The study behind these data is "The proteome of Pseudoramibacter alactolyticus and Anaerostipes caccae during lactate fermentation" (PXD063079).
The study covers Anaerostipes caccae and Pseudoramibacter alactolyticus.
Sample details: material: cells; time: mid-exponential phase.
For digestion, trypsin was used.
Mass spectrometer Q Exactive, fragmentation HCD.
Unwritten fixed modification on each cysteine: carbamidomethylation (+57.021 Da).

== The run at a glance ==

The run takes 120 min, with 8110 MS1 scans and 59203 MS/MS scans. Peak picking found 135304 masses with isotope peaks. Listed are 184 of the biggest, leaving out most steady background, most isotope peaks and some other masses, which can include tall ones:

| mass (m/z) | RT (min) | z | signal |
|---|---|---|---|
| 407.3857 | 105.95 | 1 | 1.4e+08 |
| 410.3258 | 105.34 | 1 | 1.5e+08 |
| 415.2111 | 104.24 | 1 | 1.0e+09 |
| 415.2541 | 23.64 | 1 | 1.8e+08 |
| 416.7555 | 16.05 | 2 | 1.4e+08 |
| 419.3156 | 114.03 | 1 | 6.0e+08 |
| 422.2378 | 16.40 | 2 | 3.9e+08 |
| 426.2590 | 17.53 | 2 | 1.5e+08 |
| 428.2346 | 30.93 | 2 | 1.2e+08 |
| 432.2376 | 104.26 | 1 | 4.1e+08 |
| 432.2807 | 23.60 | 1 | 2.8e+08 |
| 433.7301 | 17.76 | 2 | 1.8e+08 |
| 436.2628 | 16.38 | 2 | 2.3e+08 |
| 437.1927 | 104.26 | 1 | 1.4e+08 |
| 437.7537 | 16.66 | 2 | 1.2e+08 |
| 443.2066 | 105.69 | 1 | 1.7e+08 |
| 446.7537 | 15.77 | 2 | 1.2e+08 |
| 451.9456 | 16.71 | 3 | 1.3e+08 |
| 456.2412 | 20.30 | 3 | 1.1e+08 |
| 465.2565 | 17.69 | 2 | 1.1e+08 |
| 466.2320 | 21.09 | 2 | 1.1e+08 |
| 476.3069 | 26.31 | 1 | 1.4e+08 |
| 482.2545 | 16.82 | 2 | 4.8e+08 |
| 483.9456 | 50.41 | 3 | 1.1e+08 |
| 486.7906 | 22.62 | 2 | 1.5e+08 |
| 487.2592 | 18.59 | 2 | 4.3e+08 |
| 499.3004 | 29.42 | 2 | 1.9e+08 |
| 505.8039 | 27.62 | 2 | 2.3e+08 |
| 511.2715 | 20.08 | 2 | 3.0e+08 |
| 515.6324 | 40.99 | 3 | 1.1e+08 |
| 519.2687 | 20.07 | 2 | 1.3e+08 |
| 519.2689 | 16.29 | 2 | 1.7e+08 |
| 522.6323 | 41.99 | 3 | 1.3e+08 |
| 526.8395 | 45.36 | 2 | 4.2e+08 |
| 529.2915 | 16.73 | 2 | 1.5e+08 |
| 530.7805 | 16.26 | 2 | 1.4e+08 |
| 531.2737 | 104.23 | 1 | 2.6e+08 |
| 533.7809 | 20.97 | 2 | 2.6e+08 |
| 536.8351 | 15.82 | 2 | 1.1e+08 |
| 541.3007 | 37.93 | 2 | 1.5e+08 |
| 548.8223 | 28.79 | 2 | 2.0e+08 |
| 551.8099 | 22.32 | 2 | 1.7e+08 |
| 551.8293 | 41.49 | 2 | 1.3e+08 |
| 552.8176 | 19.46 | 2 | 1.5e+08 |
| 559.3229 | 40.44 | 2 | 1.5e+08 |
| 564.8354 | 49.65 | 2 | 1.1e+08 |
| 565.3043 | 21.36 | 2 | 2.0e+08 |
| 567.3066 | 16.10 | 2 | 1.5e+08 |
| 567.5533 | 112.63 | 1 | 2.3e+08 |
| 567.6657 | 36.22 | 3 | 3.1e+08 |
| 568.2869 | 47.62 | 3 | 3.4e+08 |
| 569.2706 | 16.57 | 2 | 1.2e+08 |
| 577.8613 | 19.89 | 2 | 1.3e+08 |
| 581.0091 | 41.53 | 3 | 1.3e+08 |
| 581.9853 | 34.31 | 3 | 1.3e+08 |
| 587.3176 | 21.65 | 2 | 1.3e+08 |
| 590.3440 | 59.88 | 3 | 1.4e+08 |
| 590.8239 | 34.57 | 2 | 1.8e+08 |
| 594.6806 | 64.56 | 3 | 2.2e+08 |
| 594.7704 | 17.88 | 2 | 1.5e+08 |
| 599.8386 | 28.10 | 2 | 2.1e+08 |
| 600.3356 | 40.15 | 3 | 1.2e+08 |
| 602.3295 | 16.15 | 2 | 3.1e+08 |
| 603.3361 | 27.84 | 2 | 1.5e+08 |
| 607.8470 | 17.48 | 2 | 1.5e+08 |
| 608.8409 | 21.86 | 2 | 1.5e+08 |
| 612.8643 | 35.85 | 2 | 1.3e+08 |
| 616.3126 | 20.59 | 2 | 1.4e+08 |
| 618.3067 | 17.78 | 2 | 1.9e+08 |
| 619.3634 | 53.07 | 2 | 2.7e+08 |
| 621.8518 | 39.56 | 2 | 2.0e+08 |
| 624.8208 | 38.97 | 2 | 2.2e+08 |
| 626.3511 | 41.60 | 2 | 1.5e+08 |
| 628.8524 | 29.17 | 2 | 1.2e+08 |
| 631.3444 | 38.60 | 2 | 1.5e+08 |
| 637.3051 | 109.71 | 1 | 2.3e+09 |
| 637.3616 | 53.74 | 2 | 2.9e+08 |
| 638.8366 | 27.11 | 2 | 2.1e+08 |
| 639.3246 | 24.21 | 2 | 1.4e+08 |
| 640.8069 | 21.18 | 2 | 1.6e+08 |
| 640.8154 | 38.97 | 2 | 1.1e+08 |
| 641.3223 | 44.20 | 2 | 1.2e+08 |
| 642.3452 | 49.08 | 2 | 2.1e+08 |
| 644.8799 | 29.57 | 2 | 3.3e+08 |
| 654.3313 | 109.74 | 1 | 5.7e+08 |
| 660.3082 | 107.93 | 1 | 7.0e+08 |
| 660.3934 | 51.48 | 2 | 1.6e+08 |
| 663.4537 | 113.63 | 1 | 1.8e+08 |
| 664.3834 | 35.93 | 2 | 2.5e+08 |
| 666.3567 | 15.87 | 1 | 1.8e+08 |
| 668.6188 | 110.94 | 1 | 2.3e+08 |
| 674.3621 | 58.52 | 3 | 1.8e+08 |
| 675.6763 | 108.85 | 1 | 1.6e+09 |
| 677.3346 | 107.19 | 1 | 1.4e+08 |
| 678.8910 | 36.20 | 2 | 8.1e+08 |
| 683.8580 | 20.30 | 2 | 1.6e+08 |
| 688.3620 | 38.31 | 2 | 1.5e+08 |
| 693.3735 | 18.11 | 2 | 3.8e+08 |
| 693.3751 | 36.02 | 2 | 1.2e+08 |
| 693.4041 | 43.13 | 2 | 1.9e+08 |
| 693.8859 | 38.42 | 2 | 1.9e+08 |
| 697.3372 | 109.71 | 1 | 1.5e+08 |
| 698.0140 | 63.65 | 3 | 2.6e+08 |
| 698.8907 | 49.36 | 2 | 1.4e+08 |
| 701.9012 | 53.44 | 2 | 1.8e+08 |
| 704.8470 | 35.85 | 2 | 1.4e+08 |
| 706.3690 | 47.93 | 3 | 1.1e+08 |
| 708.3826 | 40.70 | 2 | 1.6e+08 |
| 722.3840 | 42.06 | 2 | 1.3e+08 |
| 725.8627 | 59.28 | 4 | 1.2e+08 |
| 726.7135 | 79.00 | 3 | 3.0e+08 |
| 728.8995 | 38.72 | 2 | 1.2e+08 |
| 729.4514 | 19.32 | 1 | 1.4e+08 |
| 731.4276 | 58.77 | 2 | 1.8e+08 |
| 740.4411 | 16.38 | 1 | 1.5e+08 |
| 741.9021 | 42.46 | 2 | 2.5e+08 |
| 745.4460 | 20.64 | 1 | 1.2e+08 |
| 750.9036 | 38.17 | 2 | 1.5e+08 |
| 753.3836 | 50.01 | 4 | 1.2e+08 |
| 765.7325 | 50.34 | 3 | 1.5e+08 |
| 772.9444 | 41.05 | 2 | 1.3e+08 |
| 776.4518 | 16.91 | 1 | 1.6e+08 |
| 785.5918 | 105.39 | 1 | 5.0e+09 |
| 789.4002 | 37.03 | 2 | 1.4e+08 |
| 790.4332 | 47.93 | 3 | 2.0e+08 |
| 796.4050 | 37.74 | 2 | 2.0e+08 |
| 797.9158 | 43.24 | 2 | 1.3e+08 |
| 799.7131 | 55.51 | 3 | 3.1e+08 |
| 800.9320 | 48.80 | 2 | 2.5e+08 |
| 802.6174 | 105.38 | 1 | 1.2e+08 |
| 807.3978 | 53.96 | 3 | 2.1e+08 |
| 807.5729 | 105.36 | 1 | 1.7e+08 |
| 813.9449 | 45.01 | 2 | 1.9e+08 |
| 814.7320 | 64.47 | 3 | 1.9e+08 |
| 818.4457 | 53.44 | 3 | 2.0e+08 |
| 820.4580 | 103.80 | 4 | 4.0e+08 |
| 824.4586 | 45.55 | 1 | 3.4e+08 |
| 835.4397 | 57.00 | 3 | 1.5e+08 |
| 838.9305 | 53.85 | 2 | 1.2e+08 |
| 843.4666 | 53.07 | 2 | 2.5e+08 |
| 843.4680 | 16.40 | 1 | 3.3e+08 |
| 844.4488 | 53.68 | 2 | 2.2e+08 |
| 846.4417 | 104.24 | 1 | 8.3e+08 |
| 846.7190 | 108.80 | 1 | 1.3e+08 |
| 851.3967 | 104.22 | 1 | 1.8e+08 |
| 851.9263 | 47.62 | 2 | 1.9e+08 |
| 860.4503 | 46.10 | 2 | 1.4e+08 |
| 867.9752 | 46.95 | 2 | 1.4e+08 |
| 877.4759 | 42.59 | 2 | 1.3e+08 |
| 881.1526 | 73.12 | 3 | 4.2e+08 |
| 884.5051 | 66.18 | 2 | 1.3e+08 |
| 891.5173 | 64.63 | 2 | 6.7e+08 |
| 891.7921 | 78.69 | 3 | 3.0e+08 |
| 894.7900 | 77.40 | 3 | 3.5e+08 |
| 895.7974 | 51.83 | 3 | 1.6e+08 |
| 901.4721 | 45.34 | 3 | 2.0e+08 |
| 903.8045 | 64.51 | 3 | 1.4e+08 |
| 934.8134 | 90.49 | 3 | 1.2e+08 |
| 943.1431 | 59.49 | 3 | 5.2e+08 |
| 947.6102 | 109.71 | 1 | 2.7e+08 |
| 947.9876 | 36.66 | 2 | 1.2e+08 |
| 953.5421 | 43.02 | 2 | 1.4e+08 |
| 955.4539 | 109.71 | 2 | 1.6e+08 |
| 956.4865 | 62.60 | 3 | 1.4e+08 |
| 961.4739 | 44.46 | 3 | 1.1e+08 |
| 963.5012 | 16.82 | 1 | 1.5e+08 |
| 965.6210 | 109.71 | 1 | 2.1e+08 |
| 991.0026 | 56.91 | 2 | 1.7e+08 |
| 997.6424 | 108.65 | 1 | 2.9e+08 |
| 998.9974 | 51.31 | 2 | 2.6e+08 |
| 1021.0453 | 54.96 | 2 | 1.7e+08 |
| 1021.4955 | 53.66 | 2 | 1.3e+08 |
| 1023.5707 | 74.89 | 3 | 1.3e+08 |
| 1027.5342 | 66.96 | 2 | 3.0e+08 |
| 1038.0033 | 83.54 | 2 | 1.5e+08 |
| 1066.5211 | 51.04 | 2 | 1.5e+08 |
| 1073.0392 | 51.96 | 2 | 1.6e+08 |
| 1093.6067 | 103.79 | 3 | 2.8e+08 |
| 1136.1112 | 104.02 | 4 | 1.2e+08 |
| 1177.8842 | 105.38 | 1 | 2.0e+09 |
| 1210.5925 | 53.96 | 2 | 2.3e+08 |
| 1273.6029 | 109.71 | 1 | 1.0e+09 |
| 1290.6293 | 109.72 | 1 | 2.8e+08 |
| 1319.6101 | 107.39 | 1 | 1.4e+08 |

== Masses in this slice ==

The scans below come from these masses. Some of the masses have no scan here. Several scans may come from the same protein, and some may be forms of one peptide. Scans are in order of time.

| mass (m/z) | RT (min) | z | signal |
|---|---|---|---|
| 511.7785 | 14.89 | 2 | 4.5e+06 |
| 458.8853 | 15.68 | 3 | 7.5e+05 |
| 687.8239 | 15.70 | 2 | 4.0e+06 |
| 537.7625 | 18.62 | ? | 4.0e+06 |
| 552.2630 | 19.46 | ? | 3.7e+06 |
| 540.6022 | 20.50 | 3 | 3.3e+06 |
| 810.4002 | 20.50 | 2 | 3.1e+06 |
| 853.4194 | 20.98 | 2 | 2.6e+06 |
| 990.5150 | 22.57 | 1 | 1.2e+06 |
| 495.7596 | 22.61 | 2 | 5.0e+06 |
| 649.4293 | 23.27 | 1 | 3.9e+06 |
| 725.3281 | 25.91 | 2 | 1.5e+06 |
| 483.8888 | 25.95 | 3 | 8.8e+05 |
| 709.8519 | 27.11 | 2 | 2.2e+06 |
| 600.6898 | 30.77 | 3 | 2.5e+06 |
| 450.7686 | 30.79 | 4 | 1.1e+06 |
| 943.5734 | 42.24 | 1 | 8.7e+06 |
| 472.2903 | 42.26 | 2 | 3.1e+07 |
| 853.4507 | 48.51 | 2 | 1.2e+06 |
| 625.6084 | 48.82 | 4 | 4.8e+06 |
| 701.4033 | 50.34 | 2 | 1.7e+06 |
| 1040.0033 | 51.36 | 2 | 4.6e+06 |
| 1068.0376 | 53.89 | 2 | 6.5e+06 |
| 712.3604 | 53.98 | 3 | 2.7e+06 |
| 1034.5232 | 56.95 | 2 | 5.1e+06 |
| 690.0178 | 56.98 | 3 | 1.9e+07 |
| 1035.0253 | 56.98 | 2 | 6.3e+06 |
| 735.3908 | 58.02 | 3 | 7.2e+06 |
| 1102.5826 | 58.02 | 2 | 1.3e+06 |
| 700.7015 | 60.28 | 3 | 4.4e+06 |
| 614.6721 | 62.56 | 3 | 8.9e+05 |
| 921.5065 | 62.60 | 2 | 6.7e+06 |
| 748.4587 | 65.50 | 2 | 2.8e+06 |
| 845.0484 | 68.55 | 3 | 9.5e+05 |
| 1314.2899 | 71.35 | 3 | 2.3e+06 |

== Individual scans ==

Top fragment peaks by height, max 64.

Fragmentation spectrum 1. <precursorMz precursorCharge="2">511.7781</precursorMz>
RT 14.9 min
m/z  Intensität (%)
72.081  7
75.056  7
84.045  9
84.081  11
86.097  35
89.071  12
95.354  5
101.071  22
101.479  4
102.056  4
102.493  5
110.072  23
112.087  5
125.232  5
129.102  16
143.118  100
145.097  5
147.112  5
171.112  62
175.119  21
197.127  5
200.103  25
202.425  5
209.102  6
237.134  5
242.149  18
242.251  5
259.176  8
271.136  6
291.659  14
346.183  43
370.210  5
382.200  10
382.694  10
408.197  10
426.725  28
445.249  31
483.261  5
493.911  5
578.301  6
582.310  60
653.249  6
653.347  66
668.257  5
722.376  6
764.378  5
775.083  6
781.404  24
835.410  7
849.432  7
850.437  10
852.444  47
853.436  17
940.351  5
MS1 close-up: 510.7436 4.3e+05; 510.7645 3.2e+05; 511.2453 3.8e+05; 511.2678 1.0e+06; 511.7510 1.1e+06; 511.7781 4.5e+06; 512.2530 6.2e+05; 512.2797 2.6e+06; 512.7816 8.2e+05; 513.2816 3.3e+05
Sequence: GIAQAHVGNR
Reliability: near certain, 99%
Protein: Methionine aminopeptidase (map, E6MHK4)
Fragment ions:
m/z 72.08: imm V
m/z 84.05: imm Q-NH3
m/z 86.10: imm L/I
m/z 101.07: imm Q
m/z 110.07: imm H
m/z 112.09: imm R-NH3
m/z 143.12: a2
m/z 171.11: b2
m/z 175.12: y1
m/z 200.10: internal-AQ
m/z 209.10: internal-AH
m/z 237.13: internal-HV
m/z 242.15: b3
m/z 291.66: y5^2
m/z 346.18: y3
m/z 370.21: b4
m/z 382.69: y7-NH3^2
m/z 408.20: internal-AQAH
m/z 426.73: y8^2
m/z 445.25: y4
m/z 578.30: b6
m/z 582.31: y5
m/z 653.35: y6
m/z 764.38: y7-NH3
m/z 781.40: y7
m/z 835.41: y8-NH3
m/z 852.44: y8

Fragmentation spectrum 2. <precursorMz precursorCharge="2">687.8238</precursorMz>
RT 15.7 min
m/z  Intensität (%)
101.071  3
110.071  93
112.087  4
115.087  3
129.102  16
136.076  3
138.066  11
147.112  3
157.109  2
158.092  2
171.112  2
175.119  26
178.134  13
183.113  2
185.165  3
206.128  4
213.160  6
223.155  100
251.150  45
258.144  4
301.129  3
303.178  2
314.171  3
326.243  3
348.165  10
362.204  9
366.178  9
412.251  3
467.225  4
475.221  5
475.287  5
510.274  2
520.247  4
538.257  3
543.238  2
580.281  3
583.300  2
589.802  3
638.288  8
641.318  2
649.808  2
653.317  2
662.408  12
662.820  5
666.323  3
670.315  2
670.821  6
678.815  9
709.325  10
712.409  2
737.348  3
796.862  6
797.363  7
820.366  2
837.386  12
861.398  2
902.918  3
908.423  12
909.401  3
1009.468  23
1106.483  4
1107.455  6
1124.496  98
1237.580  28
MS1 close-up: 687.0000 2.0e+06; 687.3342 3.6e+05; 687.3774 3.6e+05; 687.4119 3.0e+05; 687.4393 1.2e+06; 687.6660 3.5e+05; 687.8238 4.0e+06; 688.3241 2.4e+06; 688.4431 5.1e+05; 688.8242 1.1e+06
Sequence: HIDTAQAYGNER
Reliability: near certain, 99%
Protein: Oxidoreductase, aldo/keto reductase family protein (HMP0721_2386, E6MK50)
Fragment ions:
m/z 101.07: imm Q
m/z 110.07: imm H
m/z 112.09: imm R-NH3
m/z 136.08: imm Y
m/z 157.11: y1-H2O
m/z 158.09: y1-NH3
m/z 175.12: y1
m/z 223.16: a2
m/z 251.15: b2
m/z 348.17: b3-H2O
m/z 366.18: b3
m/z 467.23: b4
m/z 475.22: y4
m/z 520.25: b5-H2O
m/z 538.26: b5
m/z 638.29: y5
m/z 666.32: b6
m/z 678.82: precursor-H2O^2
m/z 709.33: y6
m/z 820.37: y7-NH3
m/z 837.39: y7
m/z 908.42: y8
m/z 1009.47: y9
m/z 1106.48: y10-H2O
m/z 1124.50: y10
m/z 1237.58: y11

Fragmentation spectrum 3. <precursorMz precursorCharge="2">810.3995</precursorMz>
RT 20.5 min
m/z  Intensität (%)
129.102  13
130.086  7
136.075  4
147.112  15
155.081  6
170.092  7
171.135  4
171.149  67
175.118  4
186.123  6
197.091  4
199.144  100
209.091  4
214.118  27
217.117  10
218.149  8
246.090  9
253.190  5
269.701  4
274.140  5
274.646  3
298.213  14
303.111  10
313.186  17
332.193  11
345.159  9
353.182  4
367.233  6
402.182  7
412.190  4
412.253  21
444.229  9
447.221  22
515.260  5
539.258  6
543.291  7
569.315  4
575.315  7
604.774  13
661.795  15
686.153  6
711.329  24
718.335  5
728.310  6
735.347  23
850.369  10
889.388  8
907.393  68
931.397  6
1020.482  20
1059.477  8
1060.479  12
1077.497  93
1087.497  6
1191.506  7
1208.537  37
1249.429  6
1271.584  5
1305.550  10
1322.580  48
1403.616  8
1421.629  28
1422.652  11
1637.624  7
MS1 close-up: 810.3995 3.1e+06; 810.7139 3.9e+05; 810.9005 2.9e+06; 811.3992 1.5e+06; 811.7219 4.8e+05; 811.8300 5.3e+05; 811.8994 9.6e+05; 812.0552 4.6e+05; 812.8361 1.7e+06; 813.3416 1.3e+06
Sequence: VVVNMGLGDCKDNAK
Reliability: near certain, 99%
Protein: Large ribosomal subunit protein uL5 (rplE, E6MHL4)
Fragment ions:
m/z 129.10: y1-H2O
m/z 130.09: y1-NH3
m/z 147.11: y1
m/z 171.15: a2
m/z 186.12: internal-VN-CO
m/z 199.14: b2
m/z 214.12: internal-VN
m/z 218.15: y2
m/z 246.09: internal-NM
m/z 298.21: b3
m/z 303.11: internal-NMG
m/z 313.19: internal-VVN
m/z 332.19: y3
m/z 345.16: internal-VNM
m/z 402.18: internal-VNMG
m/z 412.25: b4
m/z 444.23: internal-VVNM
m/z 447.22: y4
m/z 539.26: y10^2
m/z 543.29: b5
m/z 575.32: y5
m/z 604.77: y11^2
m/z 661.80: y12^2
m/z 711.33: y13^2
m/z 735.35: y6
m/z 850.37: y7
m/z 889.39: y8-H2O
m/z 907.39: y8
m/z 1020.48: y9
m/z 1059.48: y10-H2O
m/z 1060.48: y10-NH3
m/z 1077.50: y10
m/z 1191.51: y11-NH3
m/z 1208.54: y11
m/z 1271.58: b12-NH3
m/z 1305.55: y12-NH3
m/z 1322.58: y12

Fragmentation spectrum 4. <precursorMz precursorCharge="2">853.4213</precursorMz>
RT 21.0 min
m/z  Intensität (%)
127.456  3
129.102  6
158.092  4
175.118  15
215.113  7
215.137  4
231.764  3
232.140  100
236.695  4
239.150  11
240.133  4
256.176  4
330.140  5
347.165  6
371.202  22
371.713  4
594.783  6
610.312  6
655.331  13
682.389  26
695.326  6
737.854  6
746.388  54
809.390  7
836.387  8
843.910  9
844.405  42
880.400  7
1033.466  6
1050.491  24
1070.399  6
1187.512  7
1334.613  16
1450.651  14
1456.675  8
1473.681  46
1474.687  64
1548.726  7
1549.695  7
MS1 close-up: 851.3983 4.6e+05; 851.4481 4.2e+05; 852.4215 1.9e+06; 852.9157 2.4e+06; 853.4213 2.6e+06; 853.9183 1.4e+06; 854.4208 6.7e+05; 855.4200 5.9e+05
Sequence: VRDFHGLSNNAFDGR at M+1
Reliability: near certain, 99%
Protein: Large ribosomal subunit protein uL5 (rplE, E6MHL4)
Fragment ions:
m/z 158.09: y1-NH3
m/z 175.12: y1
m/z 215.11: y2-NH3
m/z 232.14: y2
m/z 239.15: b2-NH3
m/z 256.18: b2
m/z 330.14: y3-NH3
m/z 347.17: y3
m/z 371.20: b3
m/z 655.33: b5
m/z 695.33: b6-NH3
m/z 843.91: precursor-H2O^2
m/z 844.41: precursor-H2O^2 M+1
m/z 1033.47: y10-NH3
m/z 1050.49: y10
m/z 1334.61: y12
m/z 1473.68: b13
m/z 1474.69: b13 M+1

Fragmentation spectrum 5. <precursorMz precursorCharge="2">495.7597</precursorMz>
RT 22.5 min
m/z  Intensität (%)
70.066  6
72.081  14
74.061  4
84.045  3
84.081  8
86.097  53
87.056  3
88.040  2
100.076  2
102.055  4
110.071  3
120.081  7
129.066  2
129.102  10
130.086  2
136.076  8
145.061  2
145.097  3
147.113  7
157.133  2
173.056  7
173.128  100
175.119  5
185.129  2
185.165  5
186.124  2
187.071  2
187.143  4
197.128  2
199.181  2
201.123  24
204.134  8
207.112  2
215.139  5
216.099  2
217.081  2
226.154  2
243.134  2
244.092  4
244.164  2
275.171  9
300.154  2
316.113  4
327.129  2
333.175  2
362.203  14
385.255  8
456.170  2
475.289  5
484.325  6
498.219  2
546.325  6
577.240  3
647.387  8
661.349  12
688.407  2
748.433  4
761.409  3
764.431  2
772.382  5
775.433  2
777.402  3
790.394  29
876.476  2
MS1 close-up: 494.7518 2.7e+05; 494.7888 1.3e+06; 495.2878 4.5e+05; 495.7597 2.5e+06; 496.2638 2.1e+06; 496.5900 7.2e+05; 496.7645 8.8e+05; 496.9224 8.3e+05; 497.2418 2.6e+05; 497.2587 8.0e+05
Sequence: SLEDALSAGK
Reliability: near certain, 99%
Protein: Oxidoreductase, aldo/keto reductase family protein (HMP0721_2386, E6MK50)
Fragment ions:
m/z 84.05: imm E-H2O
m/z 84.08: imm K-NH3
m/z 86.10: imm L/I
m/z 88.04: imm D
m/z 102.06: imm E
m/z 129.07: internal-AG
m/z 129.10: y1-H2O
m/z 130.09: y1-NH3
m/z 147.11: y1
m/z 157.13: internal-AL-CO
m/z 173.13: a2
m/z 185.13: internal-AL
m/z 186.12: y2-H2O
m/z 187.07: internal-DA
m/z 201.12: b2
m/z 204.13: y2
m/z 215.14: internal-LE-CO
m/z 216.10: internal-SAG
m/z 243.13: internal-LE
m/z 275.17: y3
m/z 300.15: internal-DAL
m/z 316.11: internal-EDA
m/z 362.20: y4
m/z 475.29: y5
m/z 498.22: b5-H2O
m/z 546.33: y6
m/z 661.35: y7
m/z 772.38: y8-H2O
m/z 790.39: y8

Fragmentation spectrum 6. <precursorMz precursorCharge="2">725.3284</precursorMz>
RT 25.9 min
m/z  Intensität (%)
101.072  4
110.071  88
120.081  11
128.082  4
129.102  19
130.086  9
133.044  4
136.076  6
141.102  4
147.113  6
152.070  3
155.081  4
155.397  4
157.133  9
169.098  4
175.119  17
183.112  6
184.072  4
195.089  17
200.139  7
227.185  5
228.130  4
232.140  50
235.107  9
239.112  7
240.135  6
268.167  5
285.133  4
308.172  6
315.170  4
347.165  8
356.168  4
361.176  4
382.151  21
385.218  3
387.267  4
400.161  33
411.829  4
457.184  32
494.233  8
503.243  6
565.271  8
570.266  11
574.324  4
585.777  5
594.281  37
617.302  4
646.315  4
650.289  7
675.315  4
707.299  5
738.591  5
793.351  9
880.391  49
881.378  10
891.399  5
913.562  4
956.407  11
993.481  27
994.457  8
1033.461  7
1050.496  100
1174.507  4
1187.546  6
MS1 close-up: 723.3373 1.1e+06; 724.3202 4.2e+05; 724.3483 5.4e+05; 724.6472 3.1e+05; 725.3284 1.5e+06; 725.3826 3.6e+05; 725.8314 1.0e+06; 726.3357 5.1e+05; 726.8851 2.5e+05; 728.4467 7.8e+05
Sequence: DFHGLSNNAFDGR
Reliability: near certain, 99%
Protein: Large ribosomal subunit protein uL5 (rplE, E6MHL4)
Fragment ions:
m/z 110.07: imm H
m/z 120.08: imm F
m/z 175.12: y1
m/z 195.09: internal-HG
m/z 232.14: y2
m/z 235.11: a2
m/z 285.13: internal-FH
m/z 308.17: internal-HGL
m/z 347.17: y3
m/z 382.15: b3-H2O
m/z 400.16: b3
m/z 457.18: b4
m/z 494.23: y4
m/z 565.27: y5
m/z 570.27: b5
m/z 594.28: y11^2
m/z 793.35: y7
m/z 880.39: y8
m/z 993.48: y9
m/z 1033.46: y10-NH3
m/z 1050.50: y10
m/z 1187.55: y11

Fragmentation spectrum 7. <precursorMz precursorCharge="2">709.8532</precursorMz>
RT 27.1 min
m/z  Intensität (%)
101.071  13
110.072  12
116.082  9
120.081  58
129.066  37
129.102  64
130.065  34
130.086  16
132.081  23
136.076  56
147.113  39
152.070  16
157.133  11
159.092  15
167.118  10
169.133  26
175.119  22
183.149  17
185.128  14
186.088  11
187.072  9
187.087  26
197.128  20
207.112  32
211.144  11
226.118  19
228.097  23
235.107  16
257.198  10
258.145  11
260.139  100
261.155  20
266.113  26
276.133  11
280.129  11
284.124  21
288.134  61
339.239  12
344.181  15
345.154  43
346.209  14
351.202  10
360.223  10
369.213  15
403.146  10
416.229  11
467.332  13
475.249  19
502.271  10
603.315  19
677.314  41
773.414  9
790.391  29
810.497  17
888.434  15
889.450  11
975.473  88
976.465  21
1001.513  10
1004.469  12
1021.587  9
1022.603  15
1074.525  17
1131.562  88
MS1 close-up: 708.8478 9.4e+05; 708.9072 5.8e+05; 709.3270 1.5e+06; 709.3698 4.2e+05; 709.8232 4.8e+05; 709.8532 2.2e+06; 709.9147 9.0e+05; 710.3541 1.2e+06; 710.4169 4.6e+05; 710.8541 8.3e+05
Sequence: TWGVGQISDEAQK
Reliability: near certain, 99%
Protein: Methionine aminopeptidase (map, E6MHK4)
Fragment ions:
m/z 101.07: imm Q
m/z 129.10: y1-H2O
m/z 130.09: y1-NH3
m/z 147.11: y1
m/z 159.09: imm W
m/z 258.15: y2-NH3
m/z 260.14: a2
m/z 288.13: b2
m/z 345.15: b3
m/z 346.21: y3
m/z 403.15: internal-SDEA
m/z 475.25: y4
m/z 677.31: y6
m/z 790.39: y7
m/z 975.47: y9
m/z 1131.56: y11

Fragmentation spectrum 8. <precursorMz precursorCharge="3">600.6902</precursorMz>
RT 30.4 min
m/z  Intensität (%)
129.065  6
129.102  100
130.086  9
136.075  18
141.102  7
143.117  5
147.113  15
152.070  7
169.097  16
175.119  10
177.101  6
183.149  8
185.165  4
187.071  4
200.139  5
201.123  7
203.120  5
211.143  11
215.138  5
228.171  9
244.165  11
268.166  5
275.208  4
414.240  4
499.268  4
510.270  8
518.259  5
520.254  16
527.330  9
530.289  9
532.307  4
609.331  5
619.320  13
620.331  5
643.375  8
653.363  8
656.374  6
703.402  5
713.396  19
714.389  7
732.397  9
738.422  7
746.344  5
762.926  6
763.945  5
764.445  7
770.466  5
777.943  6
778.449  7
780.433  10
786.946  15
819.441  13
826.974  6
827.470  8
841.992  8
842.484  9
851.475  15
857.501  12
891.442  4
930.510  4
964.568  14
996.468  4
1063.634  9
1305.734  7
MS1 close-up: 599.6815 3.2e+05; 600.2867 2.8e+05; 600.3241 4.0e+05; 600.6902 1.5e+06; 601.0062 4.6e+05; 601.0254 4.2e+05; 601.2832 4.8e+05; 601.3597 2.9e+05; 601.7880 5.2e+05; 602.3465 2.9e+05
Sequence: VKPAVNQVLAHIANTPK
Reliability: near certain, 99%
Protein: Oxidoreductase, aldo/keto reductase family protein (HMP0721_2386, E6MK50)
Fragment ions:
m/z 129.10: y1-H2O
m/z 130.09: y1-NH3
m/z 147.11: y1
m/z 211.14: b2-NH3
m/z 228.17: b2
m/z 244.17: y2
m/z 268.17: internal-PAV
m/z 510.27: internal-PAVNQ
m/z 530.29: y5
m/z 532.31: y10^2
m/z 609.33: internal-PAVNQV
m/z 643.38: y6
m/z 653.36: y12^2
m/z 738.42: y14^2
m/z 777.94: y15-H2O^2
m/z 778.45: y15-H2O^2 M+1
m/z 780.43: y7
m/z 786.95: y15^2
m/z 827.47: b16^2
m/z 841.99: y16-H2O^2
m/z 842.48: y16-NH3^2
m/z 851.48: y8
m/z 964.57: y9
m/z 1063.63: y10
m/z 1305.73: y12

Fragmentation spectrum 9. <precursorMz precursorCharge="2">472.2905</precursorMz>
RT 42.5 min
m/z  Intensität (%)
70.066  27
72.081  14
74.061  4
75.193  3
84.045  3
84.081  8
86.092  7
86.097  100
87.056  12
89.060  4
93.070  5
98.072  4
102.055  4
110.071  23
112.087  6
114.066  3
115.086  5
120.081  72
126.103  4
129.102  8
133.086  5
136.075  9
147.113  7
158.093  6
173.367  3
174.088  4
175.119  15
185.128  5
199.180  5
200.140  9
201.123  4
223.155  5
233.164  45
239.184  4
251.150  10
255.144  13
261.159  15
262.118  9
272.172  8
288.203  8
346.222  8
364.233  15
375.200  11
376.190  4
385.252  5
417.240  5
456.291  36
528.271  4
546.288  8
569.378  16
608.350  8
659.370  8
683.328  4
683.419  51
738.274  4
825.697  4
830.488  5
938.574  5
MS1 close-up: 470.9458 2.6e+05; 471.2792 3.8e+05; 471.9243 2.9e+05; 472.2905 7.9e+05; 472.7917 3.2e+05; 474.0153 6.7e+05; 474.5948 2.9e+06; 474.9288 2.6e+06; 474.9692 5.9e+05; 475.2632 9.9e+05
Sequence: LFNIALPR
Reliability: near certain, 99%
Protein: Large ribosomal subunit protein uL5 (rplE, E6MHL4)
Fragment ions:
m/z 70.07: imm P
m/z 86.10: imm L/I
m/z 87.06: imm N
m/z 112.09: imm R-NH3
m/z 120.08: imm F
m/z 158.09: y1-NH3
m/z 175.12: y1
m/z 185.13: internal-IA
m/z 233.16: a2
m/z 255.14: y2-NH3
m/z 261.16: b2
m/z 262.12: internal-FN
m/z 272.17: y2
m/z 375.20: b3
m/z 385.25: y3
m/z 456.29: y4
m/z 569.38: y5
m/z 683.42: y6
m/z 830.49: y7

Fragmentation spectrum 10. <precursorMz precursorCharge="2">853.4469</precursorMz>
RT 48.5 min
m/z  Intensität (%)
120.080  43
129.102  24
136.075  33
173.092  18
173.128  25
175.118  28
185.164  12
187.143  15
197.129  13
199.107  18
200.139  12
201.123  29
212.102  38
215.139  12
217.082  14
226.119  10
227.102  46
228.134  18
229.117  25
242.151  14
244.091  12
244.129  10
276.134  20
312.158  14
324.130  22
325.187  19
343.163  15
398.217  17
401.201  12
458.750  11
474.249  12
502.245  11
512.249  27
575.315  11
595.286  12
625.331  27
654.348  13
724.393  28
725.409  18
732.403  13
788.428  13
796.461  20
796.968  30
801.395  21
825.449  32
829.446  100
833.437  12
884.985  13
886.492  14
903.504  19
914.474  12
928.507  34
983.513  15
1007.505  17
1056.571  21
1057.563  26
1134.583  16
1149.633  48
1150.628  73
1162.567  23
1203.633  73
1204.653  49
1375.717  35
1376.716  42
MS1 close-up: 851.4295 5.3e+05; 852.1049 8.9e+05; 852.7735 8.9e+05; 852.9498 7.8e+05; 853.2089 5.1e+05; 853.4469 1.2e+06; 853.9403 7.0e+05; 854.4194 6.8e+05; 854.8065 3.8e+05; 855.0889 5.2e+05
Sequence: TASEIFQVPLEDVTR at M+1
Reliability: near certain, 99%
Protein: DNA polymerase I (polA, E6MEP9)
Fragment ions:
m/z 120.08: imm F
m/z 173.09: b2
m/z 175.12: y1
m/z 325.19: internal-QVP
m/z 401.20: internal-ASEI
m/z 502.25: b5
m/z 732.40: y6
m/z 829.45: y7
m/z 928.51: y8
m/z 1056.57: y9
m/z 1203.63: y10

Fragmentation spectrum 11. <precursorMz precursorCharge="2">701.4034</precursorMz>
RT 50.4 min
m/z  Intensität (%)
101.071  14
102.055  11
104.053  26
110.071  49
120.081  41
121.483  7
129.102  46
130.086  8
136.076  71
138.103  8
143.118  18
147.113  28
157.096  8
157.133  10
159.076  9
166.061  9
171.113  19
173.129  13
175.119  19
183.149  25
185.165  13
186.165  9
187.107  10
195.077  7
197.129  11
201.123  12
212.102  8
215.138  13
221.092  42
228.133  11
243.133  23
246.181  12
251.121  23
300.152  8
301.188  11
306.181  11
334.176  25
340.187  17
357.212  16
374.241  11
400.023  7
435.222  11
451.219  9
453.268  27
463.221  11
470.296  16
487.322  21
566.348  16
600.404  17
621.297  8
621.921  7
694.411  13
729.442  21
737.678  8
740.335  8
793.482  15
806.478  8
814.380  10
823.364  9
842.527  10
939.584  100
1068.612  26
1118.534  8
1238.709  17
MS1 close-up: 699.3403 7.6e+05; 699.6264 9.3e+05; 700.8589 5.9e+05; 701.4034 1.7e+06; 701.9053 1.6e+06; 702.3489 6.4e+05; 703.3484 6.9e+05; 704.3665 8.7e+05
Sequence: YGIEPIELIQVK
Reliability: near certain, 99%
Protein: DNA polymerase I (polA, E6MEP9)
Fragment ions:
m/z 101.07: imm Q
m/z 102.06: imm E
m/z 129.10: y1-H2O
m/z 130.09: y1-NH3
m/z 136.08: imm Y
m/z 147.11: y1
m/z 221.09: b2
m/z 246.18: y2
m/z 300.15: internal-GIE
m/z 306.18: a3
m/z 334.18: b3
m/z 340.19: internal-IEP
m/z 357.21: y3-NH3
m/z 374.24: y3
m/z 435.22: a4
m/z 453.27: internal-IEPI
m/z 463.22: b4
m/z 470.30: y8^2
m/z 487.32: y4
m/z 600.40: y5
m/z 694.41: internal-PIELIQ
m/z 729.44: y6
m/z 842.53: y7
m/z 939.58: y8
m/z 1068.61: y9

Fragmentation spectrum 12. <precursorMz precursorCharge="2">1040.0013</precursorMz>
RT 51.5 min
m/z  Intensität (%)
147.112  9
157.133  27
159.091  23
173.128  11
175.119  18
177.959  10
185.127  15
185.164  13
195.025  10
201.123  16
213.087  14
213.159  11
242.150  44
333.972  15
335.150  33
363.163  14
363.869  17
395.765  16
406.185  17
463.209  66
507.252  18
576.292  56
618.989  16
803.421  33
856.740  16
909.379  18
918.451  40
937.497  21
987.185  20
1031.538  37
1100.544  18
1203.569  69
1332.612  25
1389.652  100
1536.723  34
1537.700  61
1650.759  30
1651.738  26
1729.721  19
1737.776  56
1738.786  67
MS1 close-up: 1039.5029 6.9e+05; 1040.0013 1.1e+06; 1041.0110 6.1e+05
Sequence: AIGVSNFGEGDIDNILGACR at M+1
Reliability: very likely, 85%
Alternatives: AIGVSN[Deamidated]FGEGDIDNILGACR (long shot, 10%)
Protein: Oxidoreductase, aldo/keto reductase family protein (HMP0721_2386, E6MK50)
Fragment ions under the best match:
m/z 157.13: a2
m/z 175.12: y1
m/z 185.13: b2
m/z 242.15: b3
m/z 335.15: y2
m/z 406.19: y3
m/z 463.21: y4
m/z 576.29: y5
m/z 803.42: y7
m/z 918.45: y8
m/z 1031.54: y9
m/z 1203.57: y11
m/z 1332.61: y12
m/z 1389.65: b14
m/z 1536.72: y14
m/z 1650.76: y15
m/z 1737.78: y16
m/z 1738.79: y16 M+1

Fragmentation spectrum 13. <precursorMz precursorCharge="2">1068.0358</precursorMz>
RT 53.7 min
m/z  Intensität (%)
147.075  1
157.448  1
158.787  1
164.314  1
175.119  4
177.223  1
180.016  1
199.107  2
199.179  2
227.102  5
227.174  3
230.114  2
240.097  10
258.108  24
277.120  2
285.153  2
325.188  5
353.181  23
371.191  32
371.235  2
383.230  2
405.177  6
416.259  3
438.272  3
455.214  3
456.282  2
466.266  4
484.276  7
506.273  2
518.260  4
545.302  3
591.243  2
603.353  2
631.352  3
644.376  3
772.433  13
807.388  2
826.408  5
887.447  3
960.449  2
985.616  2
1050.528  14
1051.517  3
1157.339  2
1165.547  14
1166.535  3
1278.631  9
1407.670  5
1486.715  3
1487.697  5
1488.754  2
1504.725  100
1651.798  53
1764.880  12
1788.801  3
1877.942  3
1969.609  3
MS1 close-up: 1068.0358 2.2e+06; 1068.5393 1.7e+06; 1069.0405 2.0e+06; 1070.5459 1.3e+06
Sequence: EQLIFPEIDYDQVEQIR
Reliability: near certain, 99%
Protein: Large ribosomal subunit protein uL5 (rplE, E6MHL4)
Fragment ions:
m/z 175.12: y1
m/z 199.11: internal-PE-CO
m/z 199.18: internal-LI-CO
m/z 227.10: internal-PE
m/z 227.17: internal-LI
m/z 230.11: a2
m/z 240.10: b2-H2O
m/z 258.11: b2
m/z 353.18: b3-H2O
m/z 371.19: b3
m/z 416.26: y3
m/z 455.21: internal-PEID
m/z 456.28: a4
m/z 466.27: b4-H2O
m/z 484.28: b4
m/z 545.30: y4
m/z 603.35: a5
m/z 631.35: b5
m/z 644.38: y5
m/z 772.43: y6
m/z 826.41: y13^2
m/z 887.45: y7
m/z 1050.53: y8
m/z 1165.55: y9
m/z 1278.63: y10
m/z 1407.67: y11
m/z 1486.72: y12-H2O
m/z 1487.70: y12-NH3
m/z 1504.73: y12
m/z 1651.80: y13
m/z 1764.88: y14
m/z 1877.94: y15

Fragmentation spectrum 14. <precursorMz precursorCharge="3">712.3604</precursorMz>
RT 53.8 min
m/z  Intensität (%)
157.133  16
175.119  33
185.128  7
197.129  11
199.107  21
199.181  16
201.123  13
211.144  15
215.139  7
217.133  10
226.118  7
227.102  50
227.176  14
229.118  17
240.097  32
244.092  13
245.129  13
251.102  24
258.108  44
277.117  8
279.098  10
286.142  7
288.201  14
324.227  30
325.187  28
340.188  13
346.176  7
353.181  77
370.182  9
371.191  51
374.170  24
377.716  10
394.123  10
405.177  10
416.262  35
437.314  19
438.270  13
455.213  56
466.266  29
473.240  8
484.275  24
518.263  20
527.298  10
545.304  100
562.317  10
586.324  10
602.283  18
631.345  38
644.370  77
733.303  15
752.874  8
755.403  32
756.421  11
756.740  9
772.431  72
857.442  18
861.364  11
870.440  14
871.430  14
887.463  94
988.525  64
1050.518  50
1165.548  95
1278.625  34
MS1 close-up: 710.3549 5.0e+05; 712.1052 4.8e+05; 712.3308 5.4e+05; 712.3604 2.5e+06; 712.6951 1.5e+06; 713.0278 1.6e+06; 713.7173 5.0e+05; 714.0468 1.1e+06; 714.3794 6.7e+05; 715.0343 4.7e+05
The same neutral mass as scan 13, in a different charge state and at about the same time. The peaks in common include that scan's y3, y4, y5, y6, y7, y8, y9 and y10.
Sequence: EQLIFPEIDYDQVEQIR
Reliability: near certain, 99%
Protein: Large ribosomal subunit protein uL5 (rplE, E6MHL4)
Fragment ions:
m/z 175.12: y1
m/z 199.11: internal-PE-CO
m/z 199.18: internal-LI-CO
m/z 201.12: internal-ID-CO
m/z 217.13: internal-FP-CO
m/z 227.10: internal-PE
m/z 227.18: internal-LI
m/z 229.12: internal-ID
m/z 240.10: b2-H2O
m/z 244.09: internal-DQ
m/z 245.13: internal-FP
m/z 251.10: internal-DY-CO
m/z 258.11: b2
m/z 279.10: internal-DY
m/z 288.20: y2
m/z 340.19: internal-PEI
m/z 353.18: b3-H2O
m/z 371.19: b3
m/z 374.17: internal-FPE
m/z 377.72: y6-H2O^2
m/z 394.12: internal-DYD
m/z 416.26: y3
m/z 455.21: internal-PEID
m/z 466.27: b4-H2O
m/z 484.28: b4
m/z 527.30: y4-H2O
m/z 545.30: y4
m/z 631.35: b5
m/z 644.37: y5
m/z 733.30: internal-PEIDYD
m/z 752.87: y12^2
m/z 755.40: y6-NH3
m/z 772.43: y6
m/z 857.44: b7
m/z 870.44: y7-NH3
m/z 887.46: y7
m/z 1050.52: y8
m/z 1165.55: y9
m/z 1278.63: y10

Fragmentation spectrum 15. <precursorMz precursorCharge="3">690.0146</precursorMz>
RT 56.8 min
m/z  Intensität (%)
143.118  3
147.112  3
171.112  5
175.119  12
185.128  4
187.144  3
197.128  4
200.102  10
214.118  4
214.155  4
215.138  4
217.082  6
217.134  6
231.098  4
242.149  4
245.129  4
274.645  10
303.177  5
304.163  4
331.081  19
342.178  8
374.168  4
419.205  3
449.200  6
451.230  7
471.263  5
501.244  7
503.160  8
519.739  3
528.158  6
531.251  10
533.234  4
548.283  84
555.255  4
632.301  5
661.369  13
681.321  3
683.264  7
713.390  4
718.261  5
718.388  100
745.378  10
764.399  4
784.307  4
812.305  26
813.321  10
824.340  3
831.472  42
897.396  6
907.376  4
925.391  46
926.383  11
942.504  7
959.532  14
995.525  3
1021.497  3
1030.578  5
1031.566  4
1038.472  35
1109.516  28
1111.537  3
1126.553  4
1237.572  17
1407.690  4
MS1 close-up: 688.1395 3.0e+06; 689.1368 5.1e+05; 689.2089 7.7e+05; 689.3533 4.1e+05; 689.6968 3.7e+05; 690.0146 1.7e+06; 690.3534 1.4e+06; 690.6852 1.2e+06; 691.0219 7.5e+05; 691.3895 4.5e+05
Sequence: TDEEAHELLAQLGLPFER
Reliability: near certain, 99%
Protein: Large ribosomal subunit protein uL5 (rplE, E6MHL4)
Fragment ions:
m/z 143.12: internal-LG-CO
m/z 171.11: internal-LG
m/z 175.12: y1
m/z 185.13: internal-LA
m/z 200.10: internal-AQ
m/z 214.16: internal-QL-CO
m/z 217.08: b2
m/z 217.13: internal-PF-CO
m/z 242.15: internal-QL
m/z 245.13: internal-PF
m/z 274.65: y4^2
m/z 304.16: y2
m/z 374.17: internal-PFE
m/z 451.23: y3
m/z 471.26: y8-H2O^2
m/z 519.74: b9^2
m/z 531.25: y4-NH3
m/z 548.28: y4
m/z 555.26: b10^2
m/z 661.37: y5
m/z 683.26: b6
m/z 718.39: y6
m/z 784.31: a7
m/z 812.31: b7
m/z 831.47: y7
m/z 897.40: a8
m/z 907.38: b8-H2O
m/z 925.39: b8
m/z 942.50: y8-NH3
m/z 959.53: y8
m/z 1030.58: y9
m/z 1038.47: b9
m/z 1109.52: b10
m/z 1237.57: b11

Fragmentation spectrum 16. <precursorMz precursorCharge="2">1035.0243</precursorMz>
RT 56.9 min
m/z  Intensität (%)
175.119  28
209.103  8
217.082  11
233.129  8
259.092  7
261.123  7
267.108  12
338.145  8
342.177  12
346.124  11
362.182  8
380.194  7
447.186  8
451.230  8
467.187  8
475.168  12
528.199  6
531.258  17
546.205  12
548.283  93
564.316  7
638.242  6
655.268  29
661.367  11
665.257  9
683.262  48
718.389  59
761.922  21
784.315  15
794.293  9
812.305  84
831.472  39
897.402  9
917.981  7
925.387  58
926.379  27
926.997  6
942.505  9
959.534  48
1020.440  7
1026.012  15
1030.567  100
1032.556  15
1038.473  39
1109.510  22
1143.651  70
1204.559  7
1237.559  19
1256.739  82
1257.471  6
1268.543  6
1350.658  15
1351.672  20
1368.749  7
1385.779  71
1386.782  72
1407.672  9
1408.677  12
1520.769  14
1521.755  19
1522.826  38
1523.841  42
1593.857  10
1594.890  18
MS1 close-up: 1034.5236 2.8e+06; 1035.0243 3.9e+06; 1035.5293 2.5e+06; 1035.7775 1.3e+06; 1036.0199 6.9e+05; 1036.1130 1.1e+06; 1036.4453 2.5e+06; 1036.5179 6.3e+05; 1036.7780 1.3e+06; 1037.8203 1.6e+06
Sequence: TDEEAHELLAQLGLPFER at M+1
Reliability: near certain, 99%
Protein: Large ribosomal subunit protein uL5 (rplE, E6MHL4)
Fragment ions:
m/z 175.12: y1
m/z 209.10: internal-AH
m/z 217.08: b2
m/z 259.09: internal-EE
m/z 267.11: internal-HE
m/z 338.15: internal-EAH
m/z 346.12: b3
m/z 362.18: internal-HEL-H2O
m/z 380.19: internal-HEL
m/z 451.23: y3
m/z 467.19: internal-EEAH
m/z 475.17: b4
m/z 528.20: b5-H2O
m/z 531.26: y4-NH3
m/z 546.21: b5
m/z 548.28: y4
m/z 655.27: a6
m/z 661.37: y5
m/z 665.26: b6-H2O
m/z 683.26: b6
m/z 718.39: y6
m/z 761.92: y13^2
m/z 784.32: a7
m/z 794.29: b7-H2O
m/z 812.31: b7
m/z 831.47: y7
m/z 925.39: b8
m/z 942.51: y8-NH3
m/z 959.53: y8
m/z 1026.01: precursor-NH3^2
m/z 1030.57: y9
m/z 1038.47: b9
m/z 1109.51: b10
m/z 1143.65: y10
m/z 1237.56: b11
m/z 1256.74: y11
m/z 1350.66: b12
m/z 1351.67: b12 M+1
m/z 1368.75: y12-NH3
m/z 1385.78: y12
m/z 1386.78: y12 M+1
m/z 1407.67: b13
m/z 1408.68: b13 M+1
m/z 1520.77: b14
m/z 1522.83: y13
m/z 1523.84: y13 M+1

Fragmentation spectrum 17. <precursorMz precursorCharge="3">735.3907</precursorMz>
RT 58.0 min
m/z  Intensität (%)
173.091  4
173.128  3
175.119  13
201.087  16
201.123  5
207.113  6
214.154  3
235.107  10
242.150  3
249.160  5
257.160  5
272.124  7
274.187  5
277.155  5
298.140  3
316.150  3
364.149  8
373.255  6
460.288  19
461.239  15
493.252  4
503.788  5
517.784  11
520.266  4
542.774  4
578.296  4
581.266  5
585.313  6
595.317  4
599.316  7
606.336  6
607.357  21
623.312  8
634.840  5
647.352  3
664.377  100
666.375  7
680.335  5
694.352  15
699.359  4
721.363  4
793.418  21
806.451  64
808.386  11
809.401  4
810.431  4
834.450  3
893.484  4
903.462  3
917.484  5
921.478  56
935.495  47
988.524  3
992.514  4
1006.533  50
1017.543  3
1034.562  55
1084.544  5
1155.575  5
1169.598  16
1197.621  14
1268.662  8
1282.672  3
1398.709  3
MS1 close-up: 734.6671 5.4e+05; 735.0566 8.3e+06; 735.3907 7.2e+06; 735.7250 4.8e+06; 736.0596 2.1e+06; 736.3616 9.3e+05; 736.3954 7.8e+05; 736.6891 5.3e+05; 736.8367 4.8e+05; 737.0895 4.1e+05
Sequence: LSDIGHAVQLYAEAAGFSVVR at M+1
Reliability: near certain, 99%
Protein: Methionine aminopeptidase (map, E6MHK4)
Fragment ions:
m/z 173.09: internal-AE-CO
m/z 173.13: a2
m/z 175.12: y1
m/z 201.09: internal-AE
m/z 201.12: b2
m/z 207.11: internal-YA-CO
m/z 214.15: internal-QL-CO
m/z 235.11: internal-YA
m/z 242.15: internal-QL
m/z 249.16: internal-LY-CO
m/z 257.16: y2-NH3
m/z 272.12: internal-AEA
m/z 274.19: y2
m/z 277.16: internal-LY
m/z 298.14: b3-H2O
m/z 316.15: b3
m/z 364.15: internal-YAE
m/z 373.26: y3
m/z 460.29: y4
m/z 461.24: b9^2
m/z 517.78: b10^2
m/z 595.32: a6
m/z 599.32: b11^2
m/z 607.36: y5
m/z 623.31: b6
m/z 634.84: b12^2
m/z 647.35: y6-NH3
m/z 664.38: y6
m/z 694.35: b7
m/z 699.36: b13^2
m/z 793.42: b8
m/z 806.45: y8
m/z 893.48: a9
m/z 903.46: b9-H2O
m/z 917.48: y9-H2O
m/z 921.48: b9
m/z 935.50: y9
m/z 988.52: y10-H2O
m/z 1006.53: y10
m/z 1017.54: b10-NH3
m/z 1034.56: b10
m/z 1169.60: y11
m/z 1197.62: b11
m/z 1268.66: b12
m/z 1282.67: y12

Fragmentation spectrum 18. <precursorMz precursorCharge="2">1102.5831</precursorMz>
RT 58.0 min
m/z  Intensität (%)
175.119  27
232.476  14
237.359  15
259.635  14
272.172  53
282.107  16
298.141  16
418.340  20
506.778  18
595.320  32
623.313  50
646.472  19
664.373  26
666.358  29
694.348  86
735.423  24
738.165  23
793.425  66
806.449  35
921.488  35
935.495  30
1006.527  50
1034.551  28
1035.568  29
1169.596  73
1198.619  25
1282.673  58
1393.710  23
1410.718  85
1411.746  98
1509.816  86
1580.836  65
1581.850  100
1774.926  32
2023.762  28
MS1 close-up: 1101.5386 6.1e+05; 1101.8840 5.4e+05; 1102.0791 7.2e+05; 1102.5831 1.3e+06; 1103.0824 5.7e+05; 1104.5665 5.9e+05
Sequence: LSDIGHAVQLYAEAAGFSVVR at M+1
Reliability: near certain, 99%
Protein: Methionine aminopeptidase (map, E6MHK4)
Fragment ions:
m/z 175.12: y1
m/z 298.14: b3-H2O
m/z 595.32: a6
m/z 623.31: b6
m/z 664.37: y6
m/z 666.36: a7
m/z 694.35: b7
m/z 735.42: y7
m/z 793.43: b8
m/z 806.45: y8
m/z 921.49: b9
m/z 935.50: y9
m/z 1006.53: y10
m/z 1034.55: b10
m/z 1169.60: y11
m/z 1282.67: y12
m/z 1393.71: y13-NH3
m/z 1410.72: y13
m/z 1509.82: y14
m/z 1580.84: y15
m/z 1581.85: y15 M+1
m/z 1774.93: y17

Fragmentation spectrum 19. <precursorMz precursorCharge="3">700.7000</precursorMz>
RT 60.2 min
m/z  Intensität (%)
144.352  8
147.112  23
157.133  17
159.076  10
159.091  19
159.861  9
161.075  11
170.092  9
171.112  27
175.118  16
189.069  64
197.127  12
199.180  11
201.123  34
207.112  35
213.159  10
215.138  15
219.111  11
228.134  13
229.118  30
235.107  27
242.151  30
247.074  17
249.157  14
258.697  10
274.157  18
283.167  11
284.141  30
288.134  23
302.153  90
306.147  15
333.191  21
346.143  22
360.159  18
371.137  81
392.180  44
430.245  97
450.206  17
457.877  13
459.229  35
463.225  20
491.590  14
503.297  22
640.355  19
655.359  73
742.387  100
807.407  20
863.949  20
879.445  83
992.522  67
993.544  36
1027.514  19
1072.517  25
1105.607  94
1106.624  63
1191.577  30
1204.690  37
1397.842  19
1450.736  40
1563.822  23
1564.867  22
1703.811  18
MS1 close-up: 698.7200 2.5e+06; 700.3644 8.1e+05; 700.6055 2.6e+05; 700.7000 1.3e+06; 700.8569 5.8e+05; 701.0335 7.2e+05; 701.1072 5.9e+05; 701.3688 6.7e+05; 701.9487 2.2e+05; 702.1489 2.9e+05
Sequence: MGLAYLDMVIIHSPQPWK at M+1
Reliability: near certain, 99%
Protein: Oxidoreductase, aldo/keto reductase family protein (HMP0721_2386, E6MK50)
Fragment ions:
m/z 147.11: y1
m/z 159.09: imm W
m/z 161.08: a2
m/z 171.11: internal-GL
m/z 189.07: b2
m/z 201.12: internal-LD-CO
m/z 207.11: y3-NH3^2
m/z 213.16: internal-VI
m/z 229.12: internal-LD
m/z 235.11: internal-AY
m/z 242.15: internal-GLA
m/z 247.07: internal-DM
m/z 274.16: a3
m/z 284.14: b3-H2O
m/z 302.15: b3
m/z 333.19: y2
m/z 346.14: internal-DMV
m/z 360.16: internal-LDM
m/z 392.18: internal-YLD
m/z 430.25: y3
m/z 450.21: internal-HSPQ
m/z 459.23: internal-LDMV
m/z 655.36: y5
m/z 742.39: y6
m/z 863.95: y14^2
m/z 879.45: y7
m/z 992.52: y8
m/z 1105.61: y9
m/z 1204.69: y10
m/z 1450.74: y12
m/z 1563.82: y13

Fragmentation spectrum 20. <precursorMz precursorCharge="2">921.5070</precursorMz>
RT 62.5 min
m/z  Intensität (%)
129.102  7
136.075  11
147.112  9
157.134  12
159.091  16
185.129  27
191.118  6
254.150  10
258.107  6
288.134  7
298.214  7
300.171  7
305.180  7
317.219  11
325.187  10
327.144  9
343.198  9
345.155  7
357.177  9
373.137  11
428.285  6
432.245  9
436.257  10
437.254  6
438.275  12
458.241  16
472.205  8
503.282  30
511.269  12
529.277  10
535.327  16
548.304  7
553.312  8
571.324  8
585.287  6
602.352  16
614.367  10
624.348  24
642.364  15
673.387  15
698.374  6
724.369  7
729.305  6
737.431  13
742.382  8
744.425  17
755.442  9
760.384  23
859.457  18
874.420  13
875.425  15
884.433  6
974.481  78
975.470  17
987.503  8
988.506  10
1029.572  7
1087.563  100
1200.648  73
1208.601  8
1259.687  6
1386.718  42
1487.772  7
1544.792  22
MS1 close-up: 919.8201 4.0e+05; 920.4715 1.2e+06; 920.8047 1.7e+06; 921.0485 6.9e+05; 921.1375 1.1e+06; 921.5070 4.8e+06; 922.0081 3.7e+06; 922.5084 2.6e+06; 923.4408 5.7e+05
Sequence: LALGTWLIDDAAVADAVK
Reliability: near certain, 99%
Protein: Oxidoreductase, aldo/keto reductase family protein (HMP0721_2386, E6MK50)
Fragment ions:
m/z 129.10: y1-H2O
m/z 147.11: y1
m/z 157.13: a2
m/z 159.09: imm W
m/z 185.13: b2
m/z 258.11: internal-DAA
m/z 288.13: internal-TW
m/z 298.21: b3
m/z 300.17: internal-WL
m/z 317.22: y3
m/z 327.14: internal-GTW-H2O
m/z 343.20: internal-ALGT
m/z 345.16: internal-GTW
m/z 357.18: internal-DAAV
m/z 373.14: internal-DDAA
m/z 432.25: y4
m/z 438.28: b5-H2O
m/z 458.24: internal-LGTW
m/z 503.28: y5
m/z 602.35: y6
m/z 614.37: a6
m/z 624.35: b6-H2O
m/z 642.36: b6
m/z 673.39: y7
m/z 737.43: b7-H2O
m/z 744.43: y8
m/z 755.44: b7
m/z 859.46: y9
m/z 974.48: y10
m/z 1087.56: y11
m/z 1200.65: y12
m/z 1386.72: y13
m/z 1487.77: y14
m/z 1544.79: y15

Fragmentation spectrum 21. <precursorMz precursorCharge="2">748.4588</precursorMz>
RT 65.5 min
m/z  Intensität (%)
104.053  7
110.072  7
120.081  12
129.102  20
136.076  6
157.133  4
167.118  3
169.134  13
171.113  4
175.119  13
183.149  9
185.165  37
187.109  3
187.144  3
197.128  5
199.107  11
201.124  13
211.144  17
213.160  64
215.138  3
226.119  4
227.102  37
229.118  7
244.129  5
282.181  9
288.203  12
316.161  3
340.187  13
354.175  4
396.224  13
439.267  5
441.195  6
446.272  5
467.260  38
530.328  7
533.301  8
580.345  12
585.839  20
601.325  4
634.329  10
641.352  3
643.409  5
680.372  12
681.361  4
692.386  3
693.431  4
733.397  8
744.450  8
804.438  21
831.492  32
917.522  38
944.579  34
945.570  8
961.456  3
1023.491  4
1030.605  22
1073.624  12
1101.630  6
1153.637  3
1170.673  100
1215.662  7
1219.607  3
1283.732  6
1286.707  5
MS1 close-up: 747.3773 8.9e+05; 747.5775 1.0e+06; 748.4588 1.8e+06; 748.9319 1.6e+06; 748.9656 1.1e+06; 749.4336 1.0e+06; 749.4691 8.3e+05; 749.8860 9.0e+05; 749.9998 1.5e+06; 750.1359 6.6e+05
Sequence: LVIPEISTLIELR
Reliability: near certain, 99%
Protein: Putative sugar-binding domain protein (HMP0721_0439, E6MEK6)
Fragment ions:
m/z 175.12: y1
m/z 183.15: internal-IP-CO
m/z 185.17: a2
m/z 187.14: internal-TL-CO
m/z 197.13: internal-TL-H2O
m/z 199.11: internal-PE-CO
m/z 201.12: internal-IS
m/z 211.14: internal-IP
m/z 213.16: b2
m/z 215.14: internal-TL
m/z 227.10: internal-PE
m/z 288.20: y2
m/z 340.19: internal-IPE
m/z 530.33: y4
m/z 585.84: y10^2
m/z 641.35: internal-PEISTL
m/z 643.41: y5
m/z 831.49: y7
m/z 944.58: y8
m/z 1073.62: y9
m/z 1153.64: y10-NH3
m/z 1170.67: y10

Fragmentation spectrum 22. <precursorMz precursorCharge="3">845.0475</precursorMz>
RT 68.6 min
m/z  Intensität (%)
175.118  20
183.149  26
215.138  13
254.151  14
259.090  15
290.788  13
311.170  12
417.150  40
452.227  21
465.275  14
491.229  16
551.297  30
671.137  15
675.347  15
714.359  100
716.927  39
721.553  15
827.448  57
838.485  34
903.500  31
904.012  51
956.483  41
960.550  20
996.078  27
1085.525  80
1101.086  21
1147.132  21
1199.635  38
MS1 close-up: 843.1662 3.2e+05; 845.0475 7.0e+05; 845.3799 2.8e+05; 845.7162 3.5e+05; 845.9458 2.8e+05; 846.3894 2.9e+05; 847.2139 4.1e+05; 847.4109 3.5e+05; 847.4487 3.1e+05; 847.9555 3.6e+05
Sequence: SSSSYTESVEDYIEEIYVNYR
Reliability: very likely, 90%
Protein: Iron dependent repressor DNA binding domain protein (HMP0721_0939, E6MG06)
Fragment ions:
m/z 175.12: y1
m/z 452.23: y3
m/z 551.30: y4
m/z 714.36: y5
m/z 827.45: y6
m/z 956.48: y7
m/z 1085.53: y8

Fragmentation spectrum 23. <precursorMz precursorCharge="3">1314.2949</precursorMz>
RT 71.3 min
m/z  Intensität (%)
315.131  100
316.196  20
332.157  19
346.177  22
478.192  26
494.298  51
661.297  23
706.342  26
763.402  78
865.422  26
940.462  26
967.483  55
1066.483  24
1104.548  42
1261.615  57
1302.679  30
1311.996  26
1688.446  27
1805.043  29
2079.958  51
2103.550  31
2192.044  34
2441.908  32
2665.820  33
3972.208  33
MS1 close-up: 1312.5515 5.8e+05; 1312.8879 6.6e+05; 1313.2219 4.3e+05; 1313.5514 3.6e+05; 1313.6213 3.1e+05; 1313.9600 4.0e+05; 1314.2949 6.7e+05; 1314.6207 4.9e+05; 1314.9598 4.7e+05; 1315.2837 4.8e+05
Sequence: DAGAYPTFLGYGGFPYAICASVNDEVVHGFPGDYALK at M+2
Reliability: toss-up, 60%
Protein: Methionine aminopeptidase (map, E6MHK4), if the peptide is right
Fragment ions:
m/z 315.13: b4
m/z 346.18: internal-PTF
m/z 478.19: b5
m/z 494.30: y4
m/z 763.40: y7
m/z 967.48: y9
m/z 1104.55: y10
m/z 1261.62: y23^2
m/z 1302.68: y12

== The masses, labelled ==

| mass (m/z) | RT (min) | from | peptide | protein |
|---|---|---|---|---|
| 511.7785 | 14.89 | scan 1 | GIAQAHVGNR | map |
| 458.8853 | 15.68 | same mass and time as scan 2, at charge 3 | HIDTAQAYGNER | Oxidoreductase, aldo/keto reductase family protein (E6MK50) |
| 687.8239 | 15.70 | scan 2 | HIDTAQAYGNER | Oxidoreductase, aldo/keto reductase family protein (E6MK50) |
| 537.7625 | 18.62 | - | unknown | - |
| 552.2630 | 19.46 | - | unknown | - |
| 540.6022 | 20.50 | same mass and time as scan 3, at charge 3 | VVVNMGLGDCKDNAK | rplE |
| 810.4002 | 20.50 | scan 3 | VVVNMGLGDCKDNAK | rplE |
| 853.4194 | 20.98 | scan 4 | VRDFHGLSNNAFDGR at M+1 | rplE |
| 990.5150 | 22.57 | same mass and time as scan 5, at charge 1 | SLEDALSAGK | Oxidoreductase, aldo/keto reductase family protein (E6MK50) |
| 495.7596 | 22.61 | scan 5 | SLEDALSAGK | Oxidoreductase, aldo/keto reductase family protein (E6MK50) |
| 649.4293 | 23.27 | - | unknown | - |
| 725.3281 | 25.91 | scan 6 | DFHGLSNNAFDGR | rplE |
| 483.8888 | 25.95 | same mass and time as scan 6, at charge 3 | DFHGLSNNAFDGR | rplE |
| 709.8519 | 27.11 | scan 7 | TWGVGQISDEAQK | map |
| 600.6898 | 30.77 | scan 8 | VKPAVNQVLAHIANTPK | Oxidoreductase, aldo/keto reductase family protein (E6MK50) |
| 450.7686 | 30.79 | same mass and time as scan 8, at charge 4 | VKPAVNQVLAHIANTPK | Oxidoreductase, aldo/keto reductase family protein (E6MK50) |
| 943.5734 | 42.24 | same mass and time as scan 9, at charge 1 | LFNIALPR | rplE |
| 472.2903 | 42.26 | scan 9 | LFNIALPR | rplE |
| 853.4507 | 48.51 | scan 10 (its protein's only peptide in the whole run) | TASEIFQVPLEDVTR at M+1 | polA (rests on one peptide) |
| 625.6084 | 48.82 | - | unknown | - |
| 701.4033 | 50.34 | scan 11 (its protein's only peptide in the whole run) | YGIEPIELIQVK | polA (rests on one peptide) |
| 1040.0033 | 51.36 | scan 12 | AIGVSNFGEGDIDNILGACR at M+1 | Oxidoreductase, aldo/keto reductase family protein (E6MK50) |
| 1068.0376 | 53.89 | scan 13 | EQLIFPEIDYDQVEQIR | rplE |
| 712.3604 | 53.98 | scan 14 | EQLIFPEIDYDQVEQIR | rplE |
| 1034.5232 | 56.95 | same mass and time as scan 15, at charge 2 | TDEEAHELLAQLGLPFER | rplE |
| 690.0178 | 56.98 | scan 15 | TDEEAHELLAQLGLPFER | rplE |
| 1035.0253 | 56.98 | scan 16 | TDEEAHELLAQLGLPFER at M+1 | rplE |
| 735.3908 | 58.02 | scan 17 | LSDIGHAVQLYAEAAGFSVVR at M+1 | map |
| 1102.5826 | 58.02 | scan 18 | LSDIGHAVQLYAEAAGFSVVR at M+1 | map |
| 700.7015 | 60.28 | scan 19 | MGLAYLDMVIIHSPQPWK at M+1 | Oxidoreductase, aldo/keto reductase family protein (E6MK50) |
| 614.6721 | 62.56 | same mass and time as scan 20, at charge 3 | LALGTWLIDDAAVADAVK | Oxidoreductase, aldo/keto reductase family protein (E6MK50) |
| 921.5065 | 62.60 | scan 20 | LALGTWLIDDAAVADAVK | Oxidoreductase, aldo/keto reductase family protein (E6MK50) |
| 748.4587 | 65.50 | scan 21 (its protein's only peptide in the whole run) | LVIPEISTLIELR | Putative sugar-binding domain protein (E6MEK6) (rests on one peptide) |
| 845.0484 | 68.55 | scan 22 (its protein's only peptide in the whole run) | SSSSYTESVEDYIEEIYVNYR | Iron dependent repressor DNA binding domain protein (E6MG06) (rests on one peptide) |
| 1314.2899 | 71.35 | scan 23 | DAGAYPTFLGYGGFPYAICASVNDEVVHGFPGDYALK at M+2 (uncertain) | map, if the peptide is right |

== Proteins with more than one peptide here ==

- Scans 1, 7, 17 and 18: 3 peptides of Methionine aminopeptidase (map, E6MHK4). These scans cover residues 109-121 and 133-163 of its 250 residues. Scan 23 may belong here too.
- Scans 2, 5, 8, 12, 19 and 20: 6 peptides of Oxidoreductase, aldo/keto reductase family protein (HMP0721_2386, E6MK50). These scans cover residues 27-44, 53-64, 107-124, 143-152 and 155-191 of its 297 residues.
- Scans 3, 4, 6, 9, 13, 14, 15 and 16: 6 peptides of Large ribosomal subunit protein uL5 (rplE, E6MHL4). These scans cover residues 31-45, 100-122, 131-147 and 159-176 of its 176 residues.
- Scans 10 and 11: 2 peptides of DNA polymerase I (polA, E6MEP9). These scans cover residues 175-186 and 696-710 of its 887 residues.